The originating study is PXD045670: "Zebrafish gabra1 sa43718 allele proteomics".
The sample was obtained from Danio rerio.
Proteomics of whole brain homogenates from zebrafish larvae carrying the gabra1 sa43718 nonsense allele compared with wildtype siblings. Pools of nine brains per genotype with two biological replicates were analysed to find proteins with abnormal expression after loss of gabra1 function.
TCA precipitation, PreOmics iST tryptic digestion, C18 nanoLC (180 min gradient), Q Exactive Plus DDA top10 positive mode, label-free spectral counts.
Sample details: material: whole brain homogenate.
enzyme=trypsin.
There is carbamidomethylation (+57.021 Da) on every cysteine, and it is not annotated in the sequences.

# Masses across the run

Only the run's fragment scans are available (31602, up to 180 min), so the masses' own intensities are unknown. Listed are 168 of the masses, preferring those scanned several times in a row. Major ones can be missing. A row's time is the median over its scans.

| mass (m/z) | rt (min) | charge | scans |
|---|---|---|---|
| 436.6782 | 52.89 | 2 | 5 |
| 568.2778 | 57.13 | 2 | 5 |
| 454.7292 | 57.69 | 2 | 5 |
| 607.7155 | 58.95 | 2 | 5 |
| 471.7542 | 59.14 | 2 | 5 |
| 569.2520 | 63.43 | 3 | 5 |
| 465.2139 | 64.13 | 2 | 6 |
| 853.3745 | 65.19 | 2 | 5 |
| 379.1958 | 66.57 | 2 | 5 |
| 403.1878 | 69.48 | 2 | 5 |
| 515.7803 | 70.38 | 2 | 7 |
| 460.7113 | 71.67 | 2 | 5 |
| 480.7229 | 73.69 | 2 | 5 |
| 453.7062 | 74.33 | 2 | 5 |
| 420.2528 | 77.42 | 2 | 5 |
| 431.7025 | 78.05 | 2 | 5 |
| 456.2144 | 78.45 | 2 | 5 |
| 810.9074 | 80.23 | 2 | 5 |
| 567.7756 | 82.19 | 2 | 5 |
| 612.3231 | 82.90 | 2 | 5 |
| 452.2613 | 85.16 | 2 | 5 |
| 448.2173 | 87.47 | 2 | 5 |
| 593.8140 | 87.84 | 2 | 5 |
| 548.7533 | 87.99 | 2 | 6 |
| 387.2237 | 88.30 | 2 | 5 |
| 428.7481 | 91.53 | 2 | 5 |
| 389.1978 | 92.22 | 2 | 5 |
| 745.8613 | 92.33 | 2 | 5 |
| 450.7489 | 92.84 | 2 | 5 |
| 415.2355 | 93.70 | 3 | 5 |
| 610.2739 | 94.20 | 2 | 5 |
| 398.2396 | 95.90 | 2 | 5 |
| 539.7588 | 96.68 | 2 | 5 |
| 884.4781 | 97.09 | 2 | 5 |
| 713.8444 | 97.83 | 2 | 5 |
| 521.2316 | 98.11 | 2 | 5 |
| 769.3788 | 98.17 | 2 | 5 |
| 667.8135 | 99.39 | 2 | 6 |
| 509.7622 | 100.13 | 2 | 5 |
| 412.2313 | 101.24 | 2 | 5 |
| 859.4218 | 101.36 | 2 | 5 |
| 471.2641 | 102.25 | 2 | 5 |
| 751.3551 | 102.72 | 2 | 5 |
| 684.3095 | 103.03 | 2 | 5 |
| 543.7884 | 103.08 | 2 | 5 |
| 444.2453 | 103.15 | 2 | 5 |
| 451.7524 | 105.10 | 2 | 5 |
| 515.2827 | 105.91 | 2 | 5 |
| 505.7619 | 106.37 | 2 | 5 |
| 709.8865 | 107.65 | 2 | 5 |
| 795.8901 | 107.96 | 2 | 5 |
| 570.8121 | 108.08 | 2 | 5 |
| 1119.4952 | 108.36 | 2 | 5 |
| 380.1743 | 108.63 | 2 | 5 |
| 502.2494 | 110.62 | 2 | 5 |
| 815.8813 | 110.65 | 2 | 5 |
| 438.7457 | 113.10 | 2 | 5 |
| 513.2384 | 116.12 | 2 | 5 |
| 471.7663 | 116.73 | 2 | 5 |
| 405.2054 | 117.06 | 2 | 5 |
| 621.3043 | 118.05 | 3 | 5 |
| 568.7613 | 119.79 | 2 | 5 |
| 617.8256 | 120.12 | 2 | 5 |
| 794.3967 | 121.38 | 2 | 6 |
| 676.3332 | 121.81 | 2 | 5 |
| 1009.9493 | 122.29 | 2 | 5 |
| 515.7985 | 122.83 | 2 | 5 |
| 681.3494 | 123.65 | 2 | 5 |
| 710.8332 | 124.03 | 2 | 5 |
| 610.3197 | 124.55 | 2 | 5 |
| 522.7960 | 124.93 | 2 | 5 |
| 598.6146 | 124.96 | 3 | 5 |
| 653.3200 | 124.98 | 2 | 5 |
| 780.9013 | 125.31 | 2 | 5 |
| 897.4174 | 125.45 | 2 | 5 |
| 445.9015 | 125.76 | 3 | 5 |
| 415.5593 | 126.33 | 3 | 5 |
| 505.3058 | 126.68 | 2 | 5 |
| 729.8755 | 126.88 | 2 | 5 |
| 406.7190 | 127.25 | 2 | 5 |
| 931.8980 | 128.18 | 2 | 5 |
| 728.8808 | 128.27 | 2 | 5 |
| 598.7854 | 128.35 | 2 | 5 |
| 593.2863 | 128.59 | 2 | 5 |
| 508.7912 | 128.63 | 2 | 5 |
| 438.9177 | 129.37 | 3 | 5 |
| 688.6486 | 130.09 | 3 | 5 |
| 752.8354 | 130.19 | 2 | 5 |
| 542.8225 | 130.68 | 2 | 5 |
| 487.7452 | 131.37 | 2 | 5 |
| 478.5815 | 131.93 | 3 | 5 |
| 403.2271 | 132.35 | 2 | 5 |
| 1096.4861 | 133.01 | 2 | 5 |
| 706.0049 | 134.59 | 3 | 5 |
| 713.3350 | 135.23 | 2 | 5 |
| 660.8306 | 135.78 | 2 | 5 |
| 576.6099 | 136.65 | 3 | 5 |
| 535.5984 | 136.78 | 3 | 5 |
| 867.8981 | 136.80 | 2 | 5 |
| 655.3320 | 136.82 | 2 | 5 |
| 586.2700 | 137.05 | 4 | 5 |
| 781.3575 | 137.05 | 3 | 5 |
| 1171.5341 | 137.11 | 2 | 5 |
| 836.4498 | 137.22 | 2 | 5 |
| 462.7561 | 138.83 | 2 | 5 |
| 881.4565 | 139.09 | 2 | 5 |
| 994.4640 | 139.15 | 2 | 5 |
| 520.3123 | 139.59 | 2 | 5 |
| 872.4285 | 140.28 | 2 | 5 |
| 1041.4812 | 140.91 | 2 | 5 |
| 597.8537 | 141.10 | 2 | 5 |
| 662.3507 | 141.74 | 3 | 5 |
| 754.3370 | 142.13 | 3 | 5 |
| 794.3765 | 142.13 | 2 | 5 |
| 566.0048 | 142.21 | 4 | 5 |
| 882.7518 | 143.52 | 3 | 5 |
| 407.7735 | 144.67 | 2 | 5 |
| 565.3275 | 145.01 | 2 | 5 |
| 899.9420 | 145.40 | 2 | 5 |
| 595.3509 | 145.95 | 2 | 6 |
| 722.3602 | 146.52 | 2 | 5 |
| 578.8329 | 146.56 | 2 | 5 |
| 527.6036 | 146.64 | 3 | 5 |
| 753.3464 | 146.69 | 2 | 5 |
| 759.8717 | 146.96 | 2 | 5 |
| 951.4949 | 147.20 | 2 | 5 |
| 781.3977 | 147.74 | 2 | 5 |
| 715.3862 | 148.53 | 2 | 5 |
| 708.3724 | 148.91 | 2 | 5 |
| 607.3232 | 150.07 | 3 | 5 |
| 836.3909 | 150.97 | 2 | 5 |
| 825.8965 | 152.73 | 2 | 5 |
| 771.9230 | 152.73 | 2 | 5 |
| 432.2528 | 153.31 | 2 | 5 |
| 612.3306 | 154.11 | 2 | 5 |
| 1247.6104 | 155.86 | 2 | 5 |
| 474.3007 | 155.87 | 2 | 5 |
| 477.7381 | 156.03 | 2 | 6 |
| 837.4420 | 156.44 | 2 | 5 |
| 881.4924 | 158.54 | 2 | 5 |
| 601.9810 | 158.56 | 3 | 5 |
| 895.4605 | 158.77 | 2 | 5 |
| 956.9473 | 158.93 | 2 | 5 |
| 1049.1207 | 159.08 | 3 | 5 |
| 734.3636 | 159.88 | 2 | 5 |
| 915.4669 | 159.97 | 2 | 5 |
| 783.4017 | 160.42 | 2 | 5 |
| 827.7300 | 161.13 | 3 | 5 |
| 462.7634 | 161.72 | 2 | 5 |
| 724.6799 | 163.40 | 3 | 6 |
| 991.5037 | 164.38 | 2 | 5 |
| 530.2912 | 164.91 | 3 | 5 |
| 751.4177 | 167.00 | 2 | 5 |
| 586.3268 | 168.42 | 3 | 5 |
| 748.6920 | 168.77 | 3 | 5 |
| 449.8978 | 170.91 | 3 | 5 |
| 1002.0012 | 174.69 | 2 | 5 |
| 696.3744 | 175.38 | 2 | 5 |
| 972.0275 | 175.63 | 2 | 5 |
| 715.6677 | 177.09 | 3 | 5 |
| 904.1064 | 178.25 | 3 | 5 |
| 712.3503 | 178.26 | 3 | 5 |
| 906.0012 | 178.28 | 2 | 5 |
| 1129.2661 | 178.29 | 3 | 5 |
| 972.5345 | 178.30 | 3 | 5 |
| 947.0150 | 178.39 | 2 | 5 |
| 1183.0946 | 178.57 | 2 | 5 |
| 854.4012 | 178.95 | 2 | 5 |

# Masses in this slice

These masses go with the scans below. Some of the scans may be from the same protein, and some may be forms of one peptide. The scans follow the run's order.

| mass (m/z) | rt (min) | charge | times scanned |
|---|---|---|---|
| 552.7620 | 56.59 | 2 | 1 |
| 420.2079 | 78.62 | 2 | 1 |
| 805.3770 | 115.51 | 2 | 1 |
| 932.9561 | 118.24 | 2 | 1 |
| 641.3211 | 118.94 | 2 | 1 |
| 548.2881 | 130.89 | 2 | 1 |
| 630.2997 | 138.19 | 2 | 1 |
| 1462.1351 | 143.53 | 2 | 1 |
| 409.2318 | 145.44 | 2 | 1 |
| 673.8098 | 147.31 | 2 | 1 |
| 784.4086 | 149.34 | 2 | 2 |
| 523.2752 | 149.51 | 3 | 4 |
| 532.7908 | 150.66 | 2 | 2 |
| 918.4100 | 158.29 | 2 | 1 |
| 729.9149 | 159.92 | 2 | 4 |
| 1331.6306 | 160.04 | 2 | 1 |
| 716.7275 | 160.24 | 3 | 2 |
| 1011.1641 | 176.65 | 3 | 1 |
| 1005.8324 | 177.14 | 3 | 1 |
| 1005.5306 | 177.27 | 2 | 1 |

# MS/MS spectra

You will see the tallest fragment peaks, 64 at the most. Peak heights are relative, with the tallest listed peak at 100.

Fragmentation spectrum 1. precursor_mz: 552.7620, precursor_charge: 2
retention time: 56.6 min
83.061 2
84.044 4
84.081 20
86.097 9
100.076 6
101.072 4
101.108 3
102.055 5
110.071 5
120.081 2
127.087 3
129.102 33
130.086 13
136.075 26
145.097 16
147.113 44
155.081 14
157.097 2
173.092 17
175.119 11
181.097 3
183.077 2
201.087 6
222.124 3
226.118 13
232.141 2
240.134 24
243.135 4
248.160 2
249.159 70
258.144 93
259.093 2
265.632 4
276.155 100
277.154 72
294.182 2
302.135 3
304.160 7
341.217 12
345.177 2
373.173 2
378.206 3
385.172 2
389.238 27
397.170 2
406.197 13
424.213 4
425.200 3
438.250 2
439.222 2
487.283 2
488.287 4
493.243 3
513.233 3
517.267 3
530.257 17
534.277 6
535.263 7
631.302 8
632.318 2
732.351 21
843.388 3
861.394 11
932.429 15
Match: ATAETTPEER
Reliability: high, 99%
Source protein: Si:dkey-276j7.1 (si:dkey-276j7.1, E7FD23)
Peaks accounted for:
84.044	immonium E-H2O
102.055	immonium E
145.097	a2
155.081	b2-H2O
173.092	b2
175.119	y1
226.118	b3-H2O
304.160	y2
345.177	a4
373.173	b4
513.233	y4-NH3
530.257	y4
631.302	y5
732.351	y6
843.388	y7-H2O
861.394	y7
932.429	y8

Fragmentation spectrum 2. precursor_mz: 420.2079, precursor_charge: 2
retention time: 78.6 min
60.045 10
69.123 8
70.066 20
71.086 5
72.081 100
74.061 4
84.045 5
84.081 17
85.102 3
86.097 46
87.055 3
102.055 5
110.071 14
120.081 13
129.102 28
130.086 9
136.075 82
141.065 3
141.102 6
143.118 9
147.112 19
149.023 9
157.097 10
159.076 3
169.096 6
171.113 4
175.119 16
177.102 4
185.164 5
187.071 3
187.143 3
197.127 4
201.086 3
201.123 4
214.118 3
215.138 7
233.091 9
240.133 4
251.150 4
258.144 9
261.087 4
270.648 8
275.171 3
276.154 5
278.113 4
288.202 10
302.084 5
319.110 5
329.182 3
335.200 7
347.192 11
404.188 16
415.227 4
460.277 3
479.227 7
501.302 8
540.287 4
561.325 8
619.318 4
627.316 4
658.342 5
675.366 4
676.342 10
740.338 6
Match: VGGFGM[+15.9949]QK
Reliability: high, 99%
Source protein: THO complex subunit 4 (alyref, A7MBY2)
Peaks accounted for:
72.081	immonium V
84.045	immonium Q-NH3
84.081	immonium K-NH3
120.081	immonium F
129.102	a2
130.086	y1-NH3
147.112	y1
157.097	b2
214.118	b3
258.144	y2-NH3
275.171	y2
415.227	y4-CH4SO
479.227	y4
619.318	y6-CH4SO
676.342	y7-CH4SO
740.338	y7
Probable co-eluting peptide: YNTLAEK, 2+, precursor 419.72. Ions: y2 276.154, b2 278.113, y3 347.192, y4 460.277, y5 561.325, y6 675.366

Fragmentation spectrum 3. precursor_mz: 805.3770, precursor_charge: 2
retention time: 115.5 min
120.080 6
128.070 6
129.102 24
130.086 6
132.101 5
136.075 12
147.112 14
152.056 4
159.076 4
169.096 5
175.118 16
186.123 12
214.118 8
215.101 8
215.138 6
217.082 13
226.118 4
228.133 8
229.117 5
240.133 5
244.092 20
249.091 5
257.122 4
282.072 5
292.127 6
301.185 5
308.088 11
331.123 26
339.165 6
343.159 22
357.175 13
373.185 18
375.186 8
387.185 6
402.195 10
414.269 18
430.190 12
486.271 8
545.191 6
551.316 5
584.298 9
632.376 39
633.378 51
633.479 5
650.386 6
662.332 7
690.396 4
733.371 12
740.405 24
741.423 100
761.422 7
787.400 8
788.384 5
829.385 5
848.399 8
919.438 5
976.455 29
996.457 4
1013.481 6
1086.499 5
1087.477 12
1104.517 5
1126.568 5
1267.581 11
Match: VDQYQGADASGLEEK
Reliability: fairly high, 90%
Source protein: Thioredoxin-like 1 (txnl1, F6NTA0)
Peaks accounted for:
129.102	y1-H2O
130.086	y1-NH3
136.075	immonium Y
147.112	y1
215.101	b2
244.092	internal GAD
257.122	internal QGA
331.123	internal DASG
343.159	b3
387.185	y3-H2O
662.332	y6
733.371	y7
848.399	y8
919.438	y9
976.455	y10
1086.499	y11-H2O
1087.477	y11-NH3
1104.517	y11
1267.581	y12

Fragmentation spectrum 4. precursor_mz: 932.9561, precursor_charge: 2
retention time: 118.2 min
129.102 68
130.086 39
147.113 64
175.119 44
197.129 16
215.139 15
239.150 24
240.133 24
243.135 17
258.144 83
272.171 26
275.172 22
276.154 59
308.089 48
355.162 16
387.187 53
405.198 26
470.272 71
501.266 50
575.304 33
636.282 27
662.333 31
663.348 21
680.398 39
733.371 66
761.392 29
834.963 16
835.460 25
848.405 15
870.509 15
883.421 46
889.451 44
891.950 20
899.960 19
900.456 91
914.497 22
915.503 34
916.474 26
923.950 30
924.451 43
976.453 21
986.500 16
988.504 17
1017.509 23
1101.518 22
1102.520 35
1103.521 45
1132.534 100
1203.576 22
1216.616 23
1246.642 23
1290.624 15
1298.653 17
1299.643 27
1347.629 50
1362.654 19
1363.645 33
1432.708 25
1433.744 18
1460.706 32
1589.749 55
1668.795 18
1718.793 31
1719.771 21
Compared with scan 3, this peptide measures about 255.16 Da heavier. Recurring here: that scan's y1, y6, y7, y8 and y10.
Match: VRVDQYQGADASGLEEK
Reliability: high, 99%
Source protein: Thioredoxin-like 1 (txnl1, F6NTA0)
Peaks accounted for:
129.102	y1-H2O
130.086	y1-NH3
147.113	y1
215.139	internal LE-CO
239.150	b2-NH3
243.135	internal LE
258.144	y2-H2O
276.154	y2
387.187	y3-H2O
405.198	y3
470.272	b4
575.304	y5
662.333	y6
733.371	y7
761.392	b6
848.405	y8
883.421	y16^2+
889.451	b7
923.950	precursor-H2O^2+
924.451	precursor-NH3^2+
976.453	y10
1017.509	b9
1132.534	b10
1203.576	b11
1347.629	b13
1432.708	a14
1460.706	b14
1589.749	b15
1718.793	b16

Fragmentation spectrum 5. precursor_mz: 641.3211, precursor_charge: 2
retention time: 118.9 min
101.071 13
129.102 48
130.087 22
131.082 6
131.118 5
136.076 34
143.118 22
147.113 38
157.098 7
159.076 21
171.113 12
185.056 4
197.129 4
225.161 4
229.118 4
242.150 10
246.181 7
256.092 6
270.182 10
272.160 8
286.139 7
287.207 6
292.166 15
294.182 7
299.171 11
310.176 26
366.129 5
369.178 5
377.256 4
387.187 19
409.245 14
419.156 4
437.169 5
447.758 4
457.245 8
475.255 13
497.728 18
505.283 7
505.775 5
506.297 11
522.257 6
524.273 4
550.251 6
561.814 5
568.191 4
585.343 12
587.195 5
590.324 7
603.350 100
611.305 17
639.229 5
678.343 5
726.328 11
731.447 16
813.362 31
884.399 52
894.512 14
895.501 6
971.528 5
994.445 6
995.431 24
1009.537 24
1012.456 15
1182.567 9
Match: VGIQASDSDYVK
Reliability: high, 99%
Source protein: Si:dkey-276j7.1 (si:dkey-276j7.1, E7FD23)
Peaks accounted for:
101.071	immonium Q
129.102	a2
130.087	y1-NH3
136.076	immonium Y
143.118	internal GI-CO
147.113	y1
157.098	b2
171.113	internal GI
242.150	internal IQ
246.181	y2
270.182	b3
299.171	internal GIQ
366.129	internal SDY
409.245	y3
497.728	y9-H2O^2+
524.273	y4
611.305	y5
726.328	y6
813.362	y7
884.399	y8
994.445	y9-H2O
995.431	y9-NH3
1012.456	y9
1182.567	y11
Probable co-eluting peptide: TGIDYKPPVYK, 2+, precursor 640.85. Ions: b2 159.076, b3 272.160, y2 310.176, b4 387.187, y4 506.297, b5 550.251, y5 603.350, b6 678.343, y6 731.447, y7 894.512, y8 1009.537

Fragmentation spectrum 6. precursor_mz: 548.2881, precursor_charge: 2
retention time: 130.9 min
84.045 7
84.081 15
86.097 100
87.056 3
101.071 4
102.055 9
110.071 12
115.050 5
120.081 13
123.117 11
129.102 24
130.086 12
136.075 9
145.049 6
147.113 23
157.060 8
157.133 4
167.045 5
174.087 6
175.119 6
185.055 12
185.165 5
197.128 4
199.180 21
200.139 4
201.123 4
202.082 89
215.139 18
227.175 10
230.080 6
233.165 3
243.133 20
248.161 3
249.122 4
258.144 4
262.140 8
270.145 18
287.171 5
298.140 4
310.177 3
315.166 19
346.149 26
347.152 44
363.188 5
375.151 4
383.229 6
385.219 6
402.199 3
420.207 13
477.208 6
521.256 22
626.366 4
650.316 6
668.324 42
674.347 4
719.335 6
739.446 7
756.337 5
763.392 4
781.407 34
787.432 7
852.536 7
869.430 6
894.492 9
Match: SNILFTGTDK
Reliability: high, 99%
Source protein: IgLON family member 5 precursor (iglon5, A4JYK9)
Peaks accounted for:
84.081	immonium K-NH3
86.097	immonium L/I
87.056	immonium N
120.081	immonium F
129.102	y1-H2O
130.086	y1-NH3
147.113	y1
174.087	a2
185.055	b2-NH3
199.180	internal IL-CO
202.082	b2
227.175	internal IL
249.122	internal FT
262.140	y2
287.171	a3
298.140	b3-NH3
315.166	b3
363.188	y3
375.151	internal TGTD
402.199	y4-H2O
420.207	y4
521.256	y5
650.316	y6-H2O
668.324	y6
763.392	y7-H2O
781.407	y7
894.492	y8

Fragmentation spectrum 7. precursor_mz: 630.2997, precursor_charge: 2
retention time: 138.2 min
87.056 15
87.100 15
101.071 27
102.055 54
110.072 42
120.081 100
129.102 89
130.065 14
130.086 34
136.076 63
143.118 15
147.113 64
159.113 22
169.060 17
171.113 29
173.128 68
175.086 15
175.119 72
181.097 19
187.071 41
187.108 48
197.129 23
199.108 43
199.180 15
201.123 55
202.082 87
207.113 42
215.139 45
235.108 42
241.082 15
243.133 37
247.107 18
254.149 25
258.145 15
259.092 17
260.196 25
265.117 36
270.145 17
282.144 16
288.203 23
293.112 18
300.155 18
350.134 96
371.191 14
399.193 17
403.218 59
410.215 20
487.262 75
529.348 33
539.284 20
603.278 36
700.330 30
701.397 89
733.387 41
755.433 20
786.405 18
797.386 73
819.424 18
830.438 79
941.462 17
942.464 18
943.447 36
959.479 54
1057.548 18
Match: SFDIPPPPM[+15.9949]DK
Reliability: high, 99%
Source protein: Phosphoglycerate mutase (pgam2, Q7T3G4)
Peaks accounted for:
120.081	immonium F
129.102	y1-H2O
130.086	y1-NH3
147.113	y1
207.113	a2
235.108	b2
350.134	b3
399.193	y7^2+
539.284	y5-CH4SO
603.278	y5
700.330	y6
733.387	y7-CH4SO
797.386	y7
Probable co-eluting peptide: EGLEEGDQILR, 2+, precursor 629.82. Ions: y1 175.119, b2 187.071, y2 288.203, b3 300.155, y4 529.348, y6 701.397, y7 830.438, y8 959.479

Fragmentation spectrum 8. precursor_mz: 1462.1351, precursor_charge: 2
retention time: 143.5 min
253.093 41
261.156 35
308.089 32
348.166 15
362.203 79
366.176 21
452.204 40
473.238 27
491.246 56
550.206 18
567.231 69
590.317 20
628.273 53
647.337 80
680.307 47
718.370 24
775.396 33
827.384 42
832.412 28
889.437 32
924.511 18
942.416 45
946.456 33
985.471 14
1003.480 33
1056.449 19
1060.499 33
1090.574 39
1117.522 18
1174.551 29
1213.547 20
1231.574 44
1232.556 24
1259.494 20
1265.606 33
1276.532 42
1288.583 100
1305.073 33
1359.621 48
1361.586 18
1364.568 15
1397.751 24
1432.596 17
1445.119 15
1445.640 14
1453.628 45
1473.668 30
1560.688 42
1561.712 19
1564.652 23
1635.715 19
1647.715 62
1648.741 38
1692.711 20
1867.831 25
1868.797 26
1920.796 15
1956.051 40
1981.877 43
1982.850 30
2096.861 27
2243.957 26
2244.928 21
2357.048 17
Match: WQHDLFDNGYSSNAGGGGGGGGGGAGVETGGK
Reliability: high, 99%
Source protein: THO complex subunit 4 (alyref, A7MBY2)
Peaks accounted for:
253.093	internal HD
261.156	y3
362.203	y4
366.176	internal HDL
452.204	b3
473.238	y5-H2O
491.246	y5
550.206	b4-NH3
567.231	b4
590.317	y6
647.337	y7
680.307	b5
718.370	y8
775.396	y9
827.384	b6
832.412	y10
889.437	y11
942.416	b7
946.456	y12
985.471	y13-H2O
1003.480	y13
1056.449	b8
1060.499	y14
1117.522	y15
1174.551	y16
1213.547	y17-H2O
1231.574	y17
1259.494	b10-NH3
1276.532	b10
1288.583	y18
1305.073	y30^2+
1359.621	y19
1432.596	b12-H2O
1453.628	precursor-NH3^2+
1473.668	y20
1560.688	y21
1564.652	b13
1635.715	b14
1647.715	y22
1692.711	b15
1867.831	y24
1920.796	b19
1981.877	y25
2096.861	y26
2243.957	y27
2357.048	y28

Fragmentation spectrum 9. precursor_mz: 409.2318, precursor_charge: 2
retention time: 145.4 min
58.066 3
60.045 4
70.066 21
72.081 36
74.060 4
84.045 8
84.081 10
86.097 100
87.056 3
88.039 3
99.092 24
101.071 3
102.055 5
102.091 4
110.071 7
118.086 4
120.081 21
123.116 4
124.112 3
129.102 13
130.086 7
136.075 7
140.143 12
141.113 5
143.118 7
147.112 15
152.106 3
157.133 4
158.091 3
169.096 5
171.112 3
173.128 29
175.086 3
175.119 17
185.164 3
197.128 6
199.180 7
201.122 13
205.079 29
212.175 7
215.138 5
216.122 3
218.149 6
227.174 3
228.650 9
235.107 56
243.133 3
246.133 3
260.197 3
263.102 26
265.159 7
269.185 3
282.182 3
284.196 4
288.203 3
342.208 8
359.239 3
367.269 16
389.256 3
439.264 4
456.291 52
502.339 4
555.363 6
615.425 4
Match: DFVPALR
Reliability: high, 99%
Source protein: ADP-ribosylation factor guanine nucleotide-exchange factor 1 (brefeldin A-inhibited) (arfgef1, A0A2R8Q904)
Peaks accounted for:
70.066	immonium P
72.081	immonium V
86.097	immonium L/I
88.039	a1
120.081	immonium F
158.091	y1-NH3
169.096	internal PA
175.119	y1
197.128	internal VP
228.650	y4^2+
235.107	a2
263.102	b2
282.182	internal PAL
288.203	y2
359.239	y3
439.264	y4-NH3
456.291	y4
555.363	y5

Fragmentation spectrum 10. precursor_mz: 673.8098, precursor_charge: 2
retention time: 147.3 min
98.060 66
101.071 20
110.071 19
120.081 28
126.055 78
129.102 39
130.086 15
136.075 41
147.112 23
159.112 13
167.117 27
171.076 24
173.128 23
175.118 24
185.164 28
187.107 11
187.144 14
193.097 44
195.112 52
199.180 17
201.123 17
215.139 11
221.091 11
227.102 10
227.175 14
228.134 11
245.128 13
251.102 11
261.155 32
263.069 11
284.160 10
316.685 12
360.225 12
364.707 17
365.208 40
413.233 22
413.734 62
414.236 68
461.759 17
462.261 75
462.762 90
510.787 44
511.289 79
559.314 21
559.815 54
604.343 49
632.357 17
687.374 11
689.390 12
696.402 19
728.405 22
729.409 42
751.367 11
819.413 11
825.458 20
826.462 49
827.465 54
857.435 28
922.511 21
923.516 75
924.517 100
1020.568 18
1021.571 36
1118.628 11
Match: GYM[+15.9949]DLM[+15.9949]PFVNK
Reliability: fairly high, 90%
Source protein: Thioredoxin-like 1 (txnl1, F6NTA0)
Peaks accounted for:
120.081	immonium F
129.102	y1-H2O
130.086	y1-NH3
136.075	immonium Y
147.112	y1
193.097	a2
221.091	b2
261.155	y2
360.225	y3
604.343	y5

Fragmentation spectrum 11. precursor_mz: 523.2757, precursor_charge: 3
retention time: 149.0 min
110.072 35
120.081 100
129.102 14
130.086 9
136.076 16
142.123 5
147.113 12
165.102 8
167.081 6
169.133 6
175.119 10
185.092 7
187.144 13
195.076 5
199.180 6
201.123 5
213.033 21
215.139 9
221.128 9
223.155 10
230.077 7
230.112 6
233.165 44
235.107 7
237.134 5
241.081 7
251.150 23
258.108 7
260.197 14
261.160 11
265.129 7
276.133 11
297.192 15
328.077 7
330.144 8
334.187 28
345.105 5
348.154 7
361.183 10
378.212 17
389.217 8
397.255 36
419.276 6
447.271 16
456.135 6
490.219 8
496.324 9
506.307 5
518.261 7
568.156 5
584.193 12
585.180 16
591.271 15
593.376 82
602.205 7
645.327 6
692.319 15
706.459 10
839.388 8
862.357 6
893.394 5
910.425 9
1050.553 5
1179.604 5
Match: LFQEDNDLPVHLK
Reliability: high, 99%
Source protein: Cytochrome c oxidase subunit 7A2, mitochondrial (cox7a2a, Q504B4)
Peaks accounted for:
110.072	immonium H
120.081	immonium F
129.102	y1-H2O
130.086	y1-NH3
147.113	y1
223.155	internal HL-CO
230.077	internal DN
230.112	internal QE-CO
233.165	a2
237.134	internal VH
251.150	internal HL
258.108	internal QE
260.197	y2
261.160	b2
276.133	internal FQ
297.192	y5^2+
334.187	internal PVH
345.105	internal DND
389.217	b3
397.255	y3
447.271	internal LPVH
496.324	y4
518.261	b4
593.376	y5
645.327	y11-H2O^2+
706.459	y6
862.357	b7
1050.553	y9
1179.604	y10
Probable co-eluting peptide: ITPSYVAFTTEGER, 3+, precursor 524.26. Ions: y1 175.119, b2 215.139, y3 361.183, y5 591.271, y6 692.319, y7 839.388, y8 910.425

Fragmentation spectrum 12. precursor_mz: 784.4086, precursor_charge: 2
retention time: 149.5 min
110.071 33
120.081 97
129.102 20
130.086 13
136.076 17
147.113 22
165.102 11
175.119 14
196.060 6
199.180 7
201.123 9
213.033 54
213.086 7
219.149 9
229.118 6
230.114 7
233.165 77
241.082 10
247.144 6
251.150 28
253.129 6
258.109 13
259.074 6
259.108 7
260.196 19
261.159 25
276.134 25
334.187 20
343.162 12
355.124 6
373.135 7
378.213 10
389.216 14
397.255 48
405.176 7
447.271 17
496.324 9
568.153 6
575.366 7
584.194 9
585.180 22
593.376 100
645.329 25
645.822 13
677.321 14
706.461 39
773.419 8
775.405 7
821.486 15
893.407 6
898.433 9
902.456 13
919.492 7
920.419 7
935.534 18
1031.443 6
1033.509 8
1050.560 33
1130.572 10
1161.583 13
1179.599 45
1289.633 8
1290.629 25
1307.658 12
The same neutral mass as scan 11, at another charge. Recurring here: scan 11's y1, y2, y3, y4, y5, y6, y9 and y10.
Match: LFQEDNDLPVHLK
Reliability: high, 99%
Source protein: Cytochrome c oxidase subunit 7A2, mitochondrial (cox7a2a, Q504B4)
Peaks accounted for:
110.071	immonium H
120.081	immonium F
129.102	y1-H2O
130.086	y1-NH3
147.113	y1
201.123	internal DL-CO
229.118	internal DL
230.114	internal QE-CO
233.165	a2
251.150	internal HL
258.109	internal QE
260.196	y2
261.159	b2
276.134	internal FQ
334.187	internal PVH
343.162	internal NDL
355.124	internal QED-H2O
373.135	internal QED
389.216	b3
397.255	y3
405.176	internal FQE
447.271	internal LPVH
496.324	y4
593.376	y5
645.329	y11-H2O^2+
706.461	y6
775.405	precursor-H2O^2+
821.486	y7
935.534	y8
1050.560	y9
1161.583	y10-H2O
1179.599	y10
1307.658	y11

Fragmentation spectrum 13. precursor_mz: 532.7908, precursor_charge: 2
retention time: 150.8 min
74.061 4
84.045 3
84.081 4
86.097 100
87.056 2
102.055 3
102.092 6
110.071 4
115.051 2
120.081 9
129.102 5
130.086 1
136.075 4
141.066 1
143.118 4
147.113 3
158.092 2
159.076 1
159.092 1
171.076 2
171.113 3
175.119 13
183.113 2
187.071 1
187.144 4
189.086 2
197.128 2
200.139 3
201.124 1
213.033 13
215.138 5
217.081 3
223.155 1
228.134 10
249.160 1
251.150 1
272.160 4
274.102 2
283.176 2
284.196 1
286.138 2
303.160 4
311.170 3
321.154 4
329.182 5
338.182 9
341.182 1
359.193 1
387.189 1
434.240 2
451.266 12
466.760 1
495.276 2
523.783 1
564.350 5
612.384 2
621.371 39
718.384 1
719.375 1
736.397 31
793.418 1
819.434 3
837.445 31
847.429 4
Match: GGLTDGLLYR
Reliability: high, 99%
Source protein: Cytochrome c oxidase subunit 7A2, mitochondrial (cox7a2a, Q504B4)
Peaks accounted for:
74.061	immonium T
86.097	immonium L/I
87.056	a2
115.051	b2
136.075	immonium Y
143.118	internal GL-CO
158.092	y1-NH3
171.113	internal GL
175.119	y1
187.144	internal LT-CO
189.086	internal TD-CO
197.128	internal LT-H2O
200.139	a3
215.138	internal LT
217.081	internal TD
228.134	b3
272.160	internal GLT
274.102	internal TDG
284.196	internal GLL
286.138	internal DGL
311.170	b4-H2O
321.154	y2-NH3
329.182	b4
338.182	y2
387.189	internal GLTD
434.240	y3-NH3
451.266	y3
466.760	y8-H2O^2+
495.276	y9-H2O^2+
523.783	precursor-H2O^2+
564.350	y4
621.371	y5
718.384	y6-H2O
719.375	y6-NH3
736.397	y6
819.434	y7-H2O
837.445	y7

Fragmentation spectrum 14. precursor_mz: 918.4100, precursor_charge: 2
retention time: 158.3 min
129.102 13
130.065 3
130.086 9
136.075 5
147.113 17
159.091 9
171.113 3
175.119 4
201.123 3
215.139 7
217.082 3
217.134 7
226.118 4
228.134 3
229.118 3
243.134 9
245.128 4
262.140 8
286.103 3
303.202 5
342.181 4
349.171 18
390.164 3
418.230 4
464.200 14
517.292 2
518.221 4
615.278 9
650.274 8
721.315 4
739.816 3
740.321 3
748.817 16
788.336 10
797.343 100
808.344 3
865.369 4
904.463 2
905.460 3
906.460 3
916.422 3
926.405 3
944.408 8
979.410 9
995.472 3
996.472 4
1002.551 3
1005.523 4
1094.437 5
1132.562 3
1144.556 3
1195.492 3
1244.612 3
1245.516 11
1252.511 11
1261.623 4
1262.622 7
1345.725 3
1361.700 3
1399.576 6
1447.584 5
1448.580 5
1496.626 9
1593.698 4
Match: LEPPFGTDNGSAWDSDK
Reliability: high, 99%
Source protein: Si:dkey-276j7.1 (si:dkey-276j7.1, E7FD23)
Peaks accounted for:
129.102	y1-H2O
130.086	y1-NH3
147.113	y1
159.091	immonium W
215.139	a2
217.082	internal TD
217.134	internal PF-CO
243.134	b2
245.128	internal PF
262.140	y2
342.181	internal PPF
349.171	y3
464.200	y4
518.221	internal PFGTD
615.278	internal PPFGTD
650.274	y5
721.315	y6
739.816	y14-H2O^2+
740.321	y14-H2O^2+ iso1
748.817	y14^2+
788.336	y15-H2O^2+
797.343	y15^2+
808.344	y7
865.369	y8
979.410	y9
1094.437	y10
1195.492	y11
1252.511	y12
1399.576	y13
1496.626	y14

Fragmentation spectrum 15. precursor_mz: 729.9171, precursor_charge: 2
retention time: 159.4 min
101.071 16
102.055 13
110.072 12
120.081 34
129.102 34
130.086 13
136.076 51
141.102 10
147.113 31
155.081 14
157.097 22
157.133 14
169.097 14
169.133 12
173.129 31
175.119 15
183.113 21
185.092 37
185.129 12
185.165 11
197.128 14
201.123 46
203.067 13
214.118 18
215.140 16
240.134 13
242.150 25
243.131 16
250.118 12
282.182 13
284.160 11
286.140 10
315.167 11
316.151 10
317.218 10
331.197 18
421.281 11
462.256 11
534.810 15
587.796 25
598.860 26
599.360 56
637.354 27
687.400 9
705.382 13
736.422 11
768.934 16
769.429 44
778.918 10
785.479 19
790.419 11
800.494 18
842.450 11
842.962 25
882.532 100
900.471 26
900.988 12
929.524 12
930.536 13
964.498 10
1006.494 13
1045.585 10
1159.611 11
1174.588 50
Match: VTVNYPPIITDVK
Reliability: high, 99%
Source protein: IgLON family member 5 precursor (iglon5, A4JYK9)
Peaks accounted for:
129.102	y1-H2O
130.086	y1-NH3
136.076	immonium Y
147.113	y1
173.129	a2
183.113	b2-H2O
201.123	b2
282.182	b3-H2O
315.167	internal TVN
316.151	internal TDV
421.281	internal PPII
462.256	y4
637.354	internal PPIITD
785.479	y7
882.532	y8
1045.585	y9

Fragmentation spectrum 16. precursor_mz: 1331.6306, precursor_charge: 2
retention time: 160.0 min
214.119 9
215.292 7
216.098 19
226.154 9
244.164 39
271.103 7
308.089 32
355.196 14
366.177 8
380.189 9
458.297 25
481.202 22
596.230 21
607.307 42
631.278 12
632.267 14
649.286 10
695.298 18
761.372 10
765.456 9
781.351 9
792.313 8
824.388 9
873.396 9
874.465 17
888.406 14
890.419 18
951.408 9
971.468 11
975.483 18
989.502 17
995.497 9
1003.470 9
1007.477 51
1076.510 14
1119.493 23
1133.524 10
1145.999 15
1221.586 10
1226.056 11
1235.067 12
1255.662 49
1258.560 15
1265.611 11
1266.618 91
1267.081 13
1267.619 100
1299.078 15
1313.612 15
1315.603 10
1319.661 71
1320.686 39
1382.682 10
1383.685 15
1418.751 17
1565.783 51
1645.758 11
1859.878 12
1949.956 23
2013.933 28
Match: TNVGYNPGPNDDVPVQGM[+15.9949]AISFEPK
Reliability: fairly high, 90%
Source protein: Voltage-dependent L-type calcium channel subunit beta-1 (cacnb1, A0A8M2BBA6)
Peaks accounted for:
216.098	b2
226.154	y2-H2O
244.164	y2
355.196	y3-H2O
366.177	internal NPGP
481.202	internal PGPND
596.230	internal PGPNDD
607.307	y5
631.278	b6-H2O
632.267	b6-NH3
649.286	b6
873.396	y16-NH3^2+
874.465	y8-CH4SO
975.483	y19-CH4SO^2+
995.497	y9
1007.477	y19^2+
1255.662	y12-CH4SO
1319.661	y12
1418.751	y13
1859.878	y17
1949.956	y19-CH4SO
2013.933	y19

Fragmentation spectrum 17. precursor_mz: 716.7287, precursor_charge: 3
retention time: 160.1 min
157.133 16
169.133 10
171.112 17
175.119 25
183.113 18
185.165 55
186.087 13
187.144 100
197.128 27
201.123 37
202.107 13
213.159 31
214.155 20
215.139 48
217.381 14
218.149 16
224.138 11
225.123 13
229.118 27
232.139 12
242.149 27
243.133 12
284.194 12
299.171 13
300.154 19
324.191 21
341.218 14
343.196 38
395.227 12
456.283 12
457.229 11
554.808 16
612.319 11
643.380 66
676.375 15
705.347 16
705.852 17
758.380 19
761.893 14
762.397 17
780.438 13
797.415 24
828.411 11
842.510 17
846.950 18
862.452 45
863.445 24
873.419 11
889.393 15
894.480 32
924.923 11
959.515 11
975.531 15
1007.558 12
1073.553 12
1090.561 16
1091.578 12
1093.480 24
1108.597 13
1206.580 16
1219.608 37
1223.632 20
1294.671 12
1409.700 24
Match: TLQLVALDADTINHPSQLAK
Reliability: high, 99%
Source protein: Voltage-dependent L-type calcium channel subunit beta-1 (cacnb1, A0A8M2BBA6)
Peaks accounted for:
171.112	internal VA
187.144	a2
197.128	b2-H2O
201.123	y2-NH3
214.155	internal LQ-CO
215.139	b2
218.149	y2
229.118	internal LD
242.149	internal LQ
284.194	internal LVA
300.154	internal ALD
341.218	internal QLV
343.196	b3
456.283	b4
554.808	y10^2+
612.319	y11^2+
643.380	y6
705.347	y13^2+
705.852	y13^2+ iso1
761.893	y14^2+
762.397	y14^2+ iso1
780.438	y7
797.415	y15^2+
846.950	y16^2+
894.480	y8
1007.558	y9
1091.578	y10-NH3
1108.597	y10
1223.632	y11
1294.671	y12
1409.700	y13
Probable co-eluting peptide: LVEDIFQQNIGR, 2+, precursor 716.38. Ions: y1 175.119, b2 213.159, y2 232.139, b4 457.229, y7 862.452, y8 975.531, y9 1090.561, y10 1219.608

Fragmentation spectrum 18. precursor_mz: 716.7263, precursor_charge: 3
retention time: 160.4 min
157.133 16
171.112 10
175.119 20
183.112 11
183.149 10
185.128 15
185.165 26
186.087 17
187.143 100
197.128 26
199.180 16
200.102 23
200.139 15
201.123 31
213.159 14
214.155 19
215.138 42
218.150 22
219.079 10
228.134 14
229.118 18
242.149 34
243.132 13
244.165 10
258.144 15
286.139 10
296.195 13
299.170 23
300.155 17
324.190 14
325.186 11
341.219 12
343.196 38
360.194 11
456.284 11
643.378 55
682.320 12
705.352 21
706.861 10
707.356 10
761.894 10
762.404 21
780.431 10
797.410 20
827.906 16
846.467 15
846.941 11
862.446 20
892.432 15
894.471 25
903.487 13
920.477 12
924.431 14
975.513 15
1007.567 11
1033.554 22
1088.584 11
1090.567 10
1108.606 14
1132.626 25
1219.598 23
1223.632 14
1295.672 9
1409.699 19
The same precursor as scan 17 and at about the same time. The peaks in common include that scan's y9, y10, y11, y13, y13^2+, y14^2+, y15^2+ and y16^2+.
Match: TLQLVALDADTINHPSQLAK
Reliability: high, 99%
Source protein: Voltage-dependent L-type calcium channel subunit beta-1 (cacnb1, A0A8M2BBA6)
Peaks accounted for:
157.133	internal AL-CO
171.112	internal VA
185.128	internal AL
185.165	internal LV-CO
187.143	a2
197.128	b2-H2O
200.139	y2-H2O
201.123	y2-NH3
213.159	internal LV
214.155	internal LQ-CO
215.138	b2
218.150	y2
228.134	internal IN
229.118	internal LD
242.149	internal LQ
300.155	internal ALD
325.186	b3-H2O
341.219	internal QLV
343.196	b3
456.284	b4
643.378	y6
705.352	y13^2+
761.894	y14^2+
780.431	y7
797.410	y15^2+
846.941	y16^2+
894.471	y8
903.487	y17^2+
1007.567	y9
1108.606	y10
1223.632	y11
1409.699	y13

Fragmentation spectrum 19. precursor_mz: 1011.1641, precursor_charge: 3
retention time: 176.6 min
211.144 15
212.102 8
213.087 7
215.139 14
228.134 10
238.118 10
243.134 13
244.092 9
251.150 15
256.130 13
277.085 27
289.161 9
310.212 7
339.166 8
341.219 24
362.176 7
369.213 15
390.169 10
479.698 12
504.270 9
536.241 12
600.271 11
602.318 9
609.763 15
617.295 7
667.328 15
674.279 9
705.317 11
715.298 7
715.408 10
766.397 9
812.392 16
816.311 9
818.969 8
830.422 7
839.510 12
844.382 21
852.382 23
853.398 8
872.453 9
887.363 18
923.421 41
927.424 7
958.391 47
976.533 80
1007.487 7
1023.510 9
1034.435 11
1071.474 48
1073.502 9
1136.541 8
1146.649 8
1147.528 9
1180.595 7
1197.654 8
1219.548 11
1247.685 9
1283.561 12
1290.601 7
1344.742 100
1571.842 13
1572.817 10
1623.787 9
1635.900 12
Match: HLESM[+15.9949]SDAAIM[+15.9949]ELNLPTGIPIVYELDK
Reliability: fairly high, 90%
Source protein: Phosphoglycerate mutase (pgam2, Q7T3G4)
Peaks accounted for:
211.144	internal LP
215.139	internal LE-CO
228.134	internal LN
238.118	internal PTG-H2O
243.134	internal LE
251.150	b2
256.130	internal PTG
277.085	internal M[+15.9949]E
310.212	internal PIV
341.219	internal LNL
362.176	b3-H2O
369.213	internal LPTG
390.169	internal IM[+15.9949]E
479.698	b9^2+
504.270	y4
536.241	b10^2+
602.318	internal PIVYE
609.763	b11^2+
667.328	y5
674.279	b12^2+
766.397	y6
816.311	b7
844.382	b15^2+
887.363	b8
958.391	b9
976.533	y8
1071.474	b10
1146.649	y10
1247.685	y11
1283.561	b12-CH4SO
1344.742	y12

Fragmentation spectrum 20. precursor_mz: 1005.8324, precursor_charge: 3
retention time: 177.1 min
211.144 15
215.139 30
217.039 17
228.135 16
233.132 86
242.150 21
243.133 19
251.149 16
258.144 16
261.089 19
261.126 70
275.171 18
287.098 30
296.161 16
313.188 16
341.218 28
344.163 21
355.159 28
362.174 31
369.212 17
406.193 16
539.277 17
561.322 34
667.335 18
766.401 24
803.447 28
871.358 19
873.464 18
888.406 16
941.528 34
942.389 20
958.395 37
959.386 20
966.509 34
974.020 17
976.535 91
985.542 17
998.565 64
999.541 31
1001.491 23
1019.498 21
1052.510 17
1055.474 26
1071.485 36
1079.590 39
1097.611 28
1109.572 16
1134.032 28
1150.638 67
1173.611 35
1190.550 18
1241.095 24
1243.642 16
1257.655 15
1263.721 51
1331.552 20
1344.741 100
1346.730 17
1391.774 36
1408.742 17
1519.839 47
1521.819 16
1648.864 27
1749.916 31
Compared with scan 19, this peptide measures about 16.00 Da lighter. The peaks in common include scan 19's b2, y5, y6, y8 and y12. Moved by the same mass: scan 19's b8 to 871.358, b9 to 942.389, b10 to 1055.474.
Match: HLESMSDAAIM[+15.9949]ELNLPTGIPIVYELDK
Reliability: medium, 75%
Competing matches: HLESM[+15.9949]SDAAIMELNLPTGIPIVYELDK, very low, 15%
Source protein: Phosphoglycerate mutase (pgam2, Q7T3G4)
Peaks accounted for under the best match:
251.149	b2
667.335	y5
766.401	y6
871.358	b8
942.389	b9
976.535	y8
1055.474	b10
1331.552	b12
1344.741	y12
Probable co-eluting peptide: M[+15.9949]ITEGAQLALYEILEATK, 2+, precursor 1005.53. Ions: b2 261.126, b3 362.174, y5 561.322, y7 803.447, y8 966.509, y9 1079.590, y10 1150.638, y11 1263.721, y12 1391.774, y14 1519.839, y15 1648.864, y16 1749.916

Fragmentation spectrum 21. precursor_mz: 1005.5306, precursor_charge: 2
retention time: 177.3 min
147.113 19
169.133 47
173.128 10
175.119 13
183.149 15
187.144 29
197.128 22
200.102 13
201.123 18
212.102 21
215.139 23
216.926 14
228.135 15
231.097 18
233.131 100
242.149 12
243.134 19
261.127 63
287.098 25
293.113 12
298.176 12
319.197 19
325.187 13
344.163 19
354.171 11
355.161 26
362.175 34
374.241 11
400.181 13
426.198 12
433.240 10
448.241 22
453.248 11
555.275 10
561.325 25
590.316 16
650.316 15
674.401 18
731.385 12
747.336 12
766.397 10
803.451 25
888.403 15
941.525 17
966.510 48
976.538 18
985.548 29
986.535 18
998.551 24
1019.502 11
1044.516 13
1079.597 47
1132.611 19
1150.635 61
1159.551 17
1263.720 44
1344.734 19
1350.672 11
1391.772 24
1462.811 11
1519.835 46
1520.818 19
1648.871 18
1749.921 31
Match: M[+15.9949]ITEGAQLALYEILEATK
Reliability: high, 99%
Source protein: Kininogen-1 isoform X1 (kng1, A0A8M2BIB3)
Peaks accounted for:
147.113	y1
187.144	internal IT-CO
197.128	b2-CH4SO
200.102	internal AQ
215.139	internal IT
231.097	internal TE
233.131	a2
242.149	internal QL
243.134	internal EI
261.127	b2
293.113	internal YE
298.176	b3-CH4SO
319.197	y3
344.163	b3-H2O
362.175	b3
448.241	y4
555.275	b6-CH4SO
561.325	y5
674.401	y6
747.336	b7
803.451	y7
966.510	y8
1079.597	y9
1132.611	y10-H2O
1150.635	y10
1263.720	y11
1391.772	y12
1462.811	y13
1519.835	y14
1648.871	y15
1749.921	y16

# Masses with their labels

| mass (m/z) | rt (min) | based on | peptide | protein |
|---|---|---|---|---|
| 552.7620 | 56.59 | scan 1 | ATAETTPEER | si:dkey-276j7.1 |
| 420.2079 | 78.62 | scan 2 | VGGFGM[+15.9949]QK | alyref |
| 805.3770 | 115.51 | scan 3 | VDQYQGADASGLEEK | txnl1 |
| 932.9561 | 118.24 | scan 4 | VRVDQYQGADASGLEEK | txnl1 |
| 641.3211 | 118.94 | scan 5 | VGIQASDSDYVK | si:dkey-276j7.1 |
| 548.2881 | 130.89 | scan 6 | SNILFTGTDK | iglon5 |
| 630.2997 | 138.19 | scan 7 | SFDIPPPPM[+15.9949]DK | pgam2 |
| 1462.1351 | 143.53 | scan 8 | WQHDLFDNGYSSNAGGGGGGGGGGAGVETGGK | alyref |
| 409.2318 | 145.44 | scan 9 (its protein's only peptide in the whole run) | DFVPALR | arfgef1 (rests on one peptide) |
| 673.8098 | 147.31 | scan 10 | GYM[+15.9949]DLM[+15.9949]PFVNK | txnl1 |
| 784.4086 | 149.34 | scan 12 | LFQEDNDLPVHLK | cox7a2a |
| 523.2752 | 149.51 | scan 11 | LFQEDNDLPVHLK | cox7a2a |
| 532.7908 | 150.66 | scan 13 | GGLTDGLLYR | cox7a2a |
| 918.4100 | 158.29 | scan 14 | LEPPFGTDNGSAWDSDK | si:dkey-276j7.1 |
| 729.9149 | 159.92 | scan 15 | VTVNYPPIITDVK | iglon5 |
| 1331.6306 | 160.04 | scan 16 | TNVGYNPGPNDDVPVQGM[+15.9949]AISFEPK | cacnb1 |
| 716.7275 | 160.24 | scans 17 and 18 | TLQLVALDADTINHPSQLAK | cacnb1 |
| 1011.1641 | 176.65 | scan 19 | HLESM[+15.9949]SDAAIM[+15.9949]ELNLPTGIPIVYELDK | pgam2 |
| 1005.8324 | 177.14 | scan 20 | HLESMSDAAIM[+15.9949]ELNLPTGIPIVYELDK (site uncertain) | pgam2 |
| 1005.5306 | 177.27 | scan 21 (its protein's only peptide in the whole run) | M[+15.9949]ITEGAQLALYEILEATK | kng1 (rests on one peptide) |

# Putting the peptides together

- Scans 1, 5 and 14: 3 peptides of Si:dkey-276j7.1 (si:dkey-276j7.1, E7FD23). These scans cover residues 37-46, 52-63 and 123-139 of its 220 residues.
- Scans 2 and 8: 2 peptides of THO complex subunit 4 (alyref, A7MBY2). These scans cover residues 95-126 and 227-234 of its 280 residues.
- Scans 3, 4 and 10: 3 peptides of Thioredoxin-like 1 (txnl1, F6NTA0). These scans cover residues 86-102 and 122-132 of its 289 residues.
- Scans 6 and 15: 2 peptides of IgLON family member 5 precursor (iglon5, A4JYK9). These scans cover residues 63-72 and 205-217 of its 332 residues.
- Scans 7, 19 and 20: 2 peptides of Phosphoglycerate mutase (pgam2, Q7T3G4). These scans cover residues 119-129 and 197-223 of its 255 residues.
- Scans 11, 12 and 13: 2 peptides of Cytochrome c oxidase subunit 7A2, mitochondrial (cox7a2a, Q504B4). These scans cover residues 34-56 of its 83 residues.
- Scans 16, 17 and 18: 2 peptides of Voltage-dependent L-type calcium channel subunit beta-1 (cacnb1, A0A8M2BBA6). These scans cover residues 110-134 and 357-376 of its 642 residues.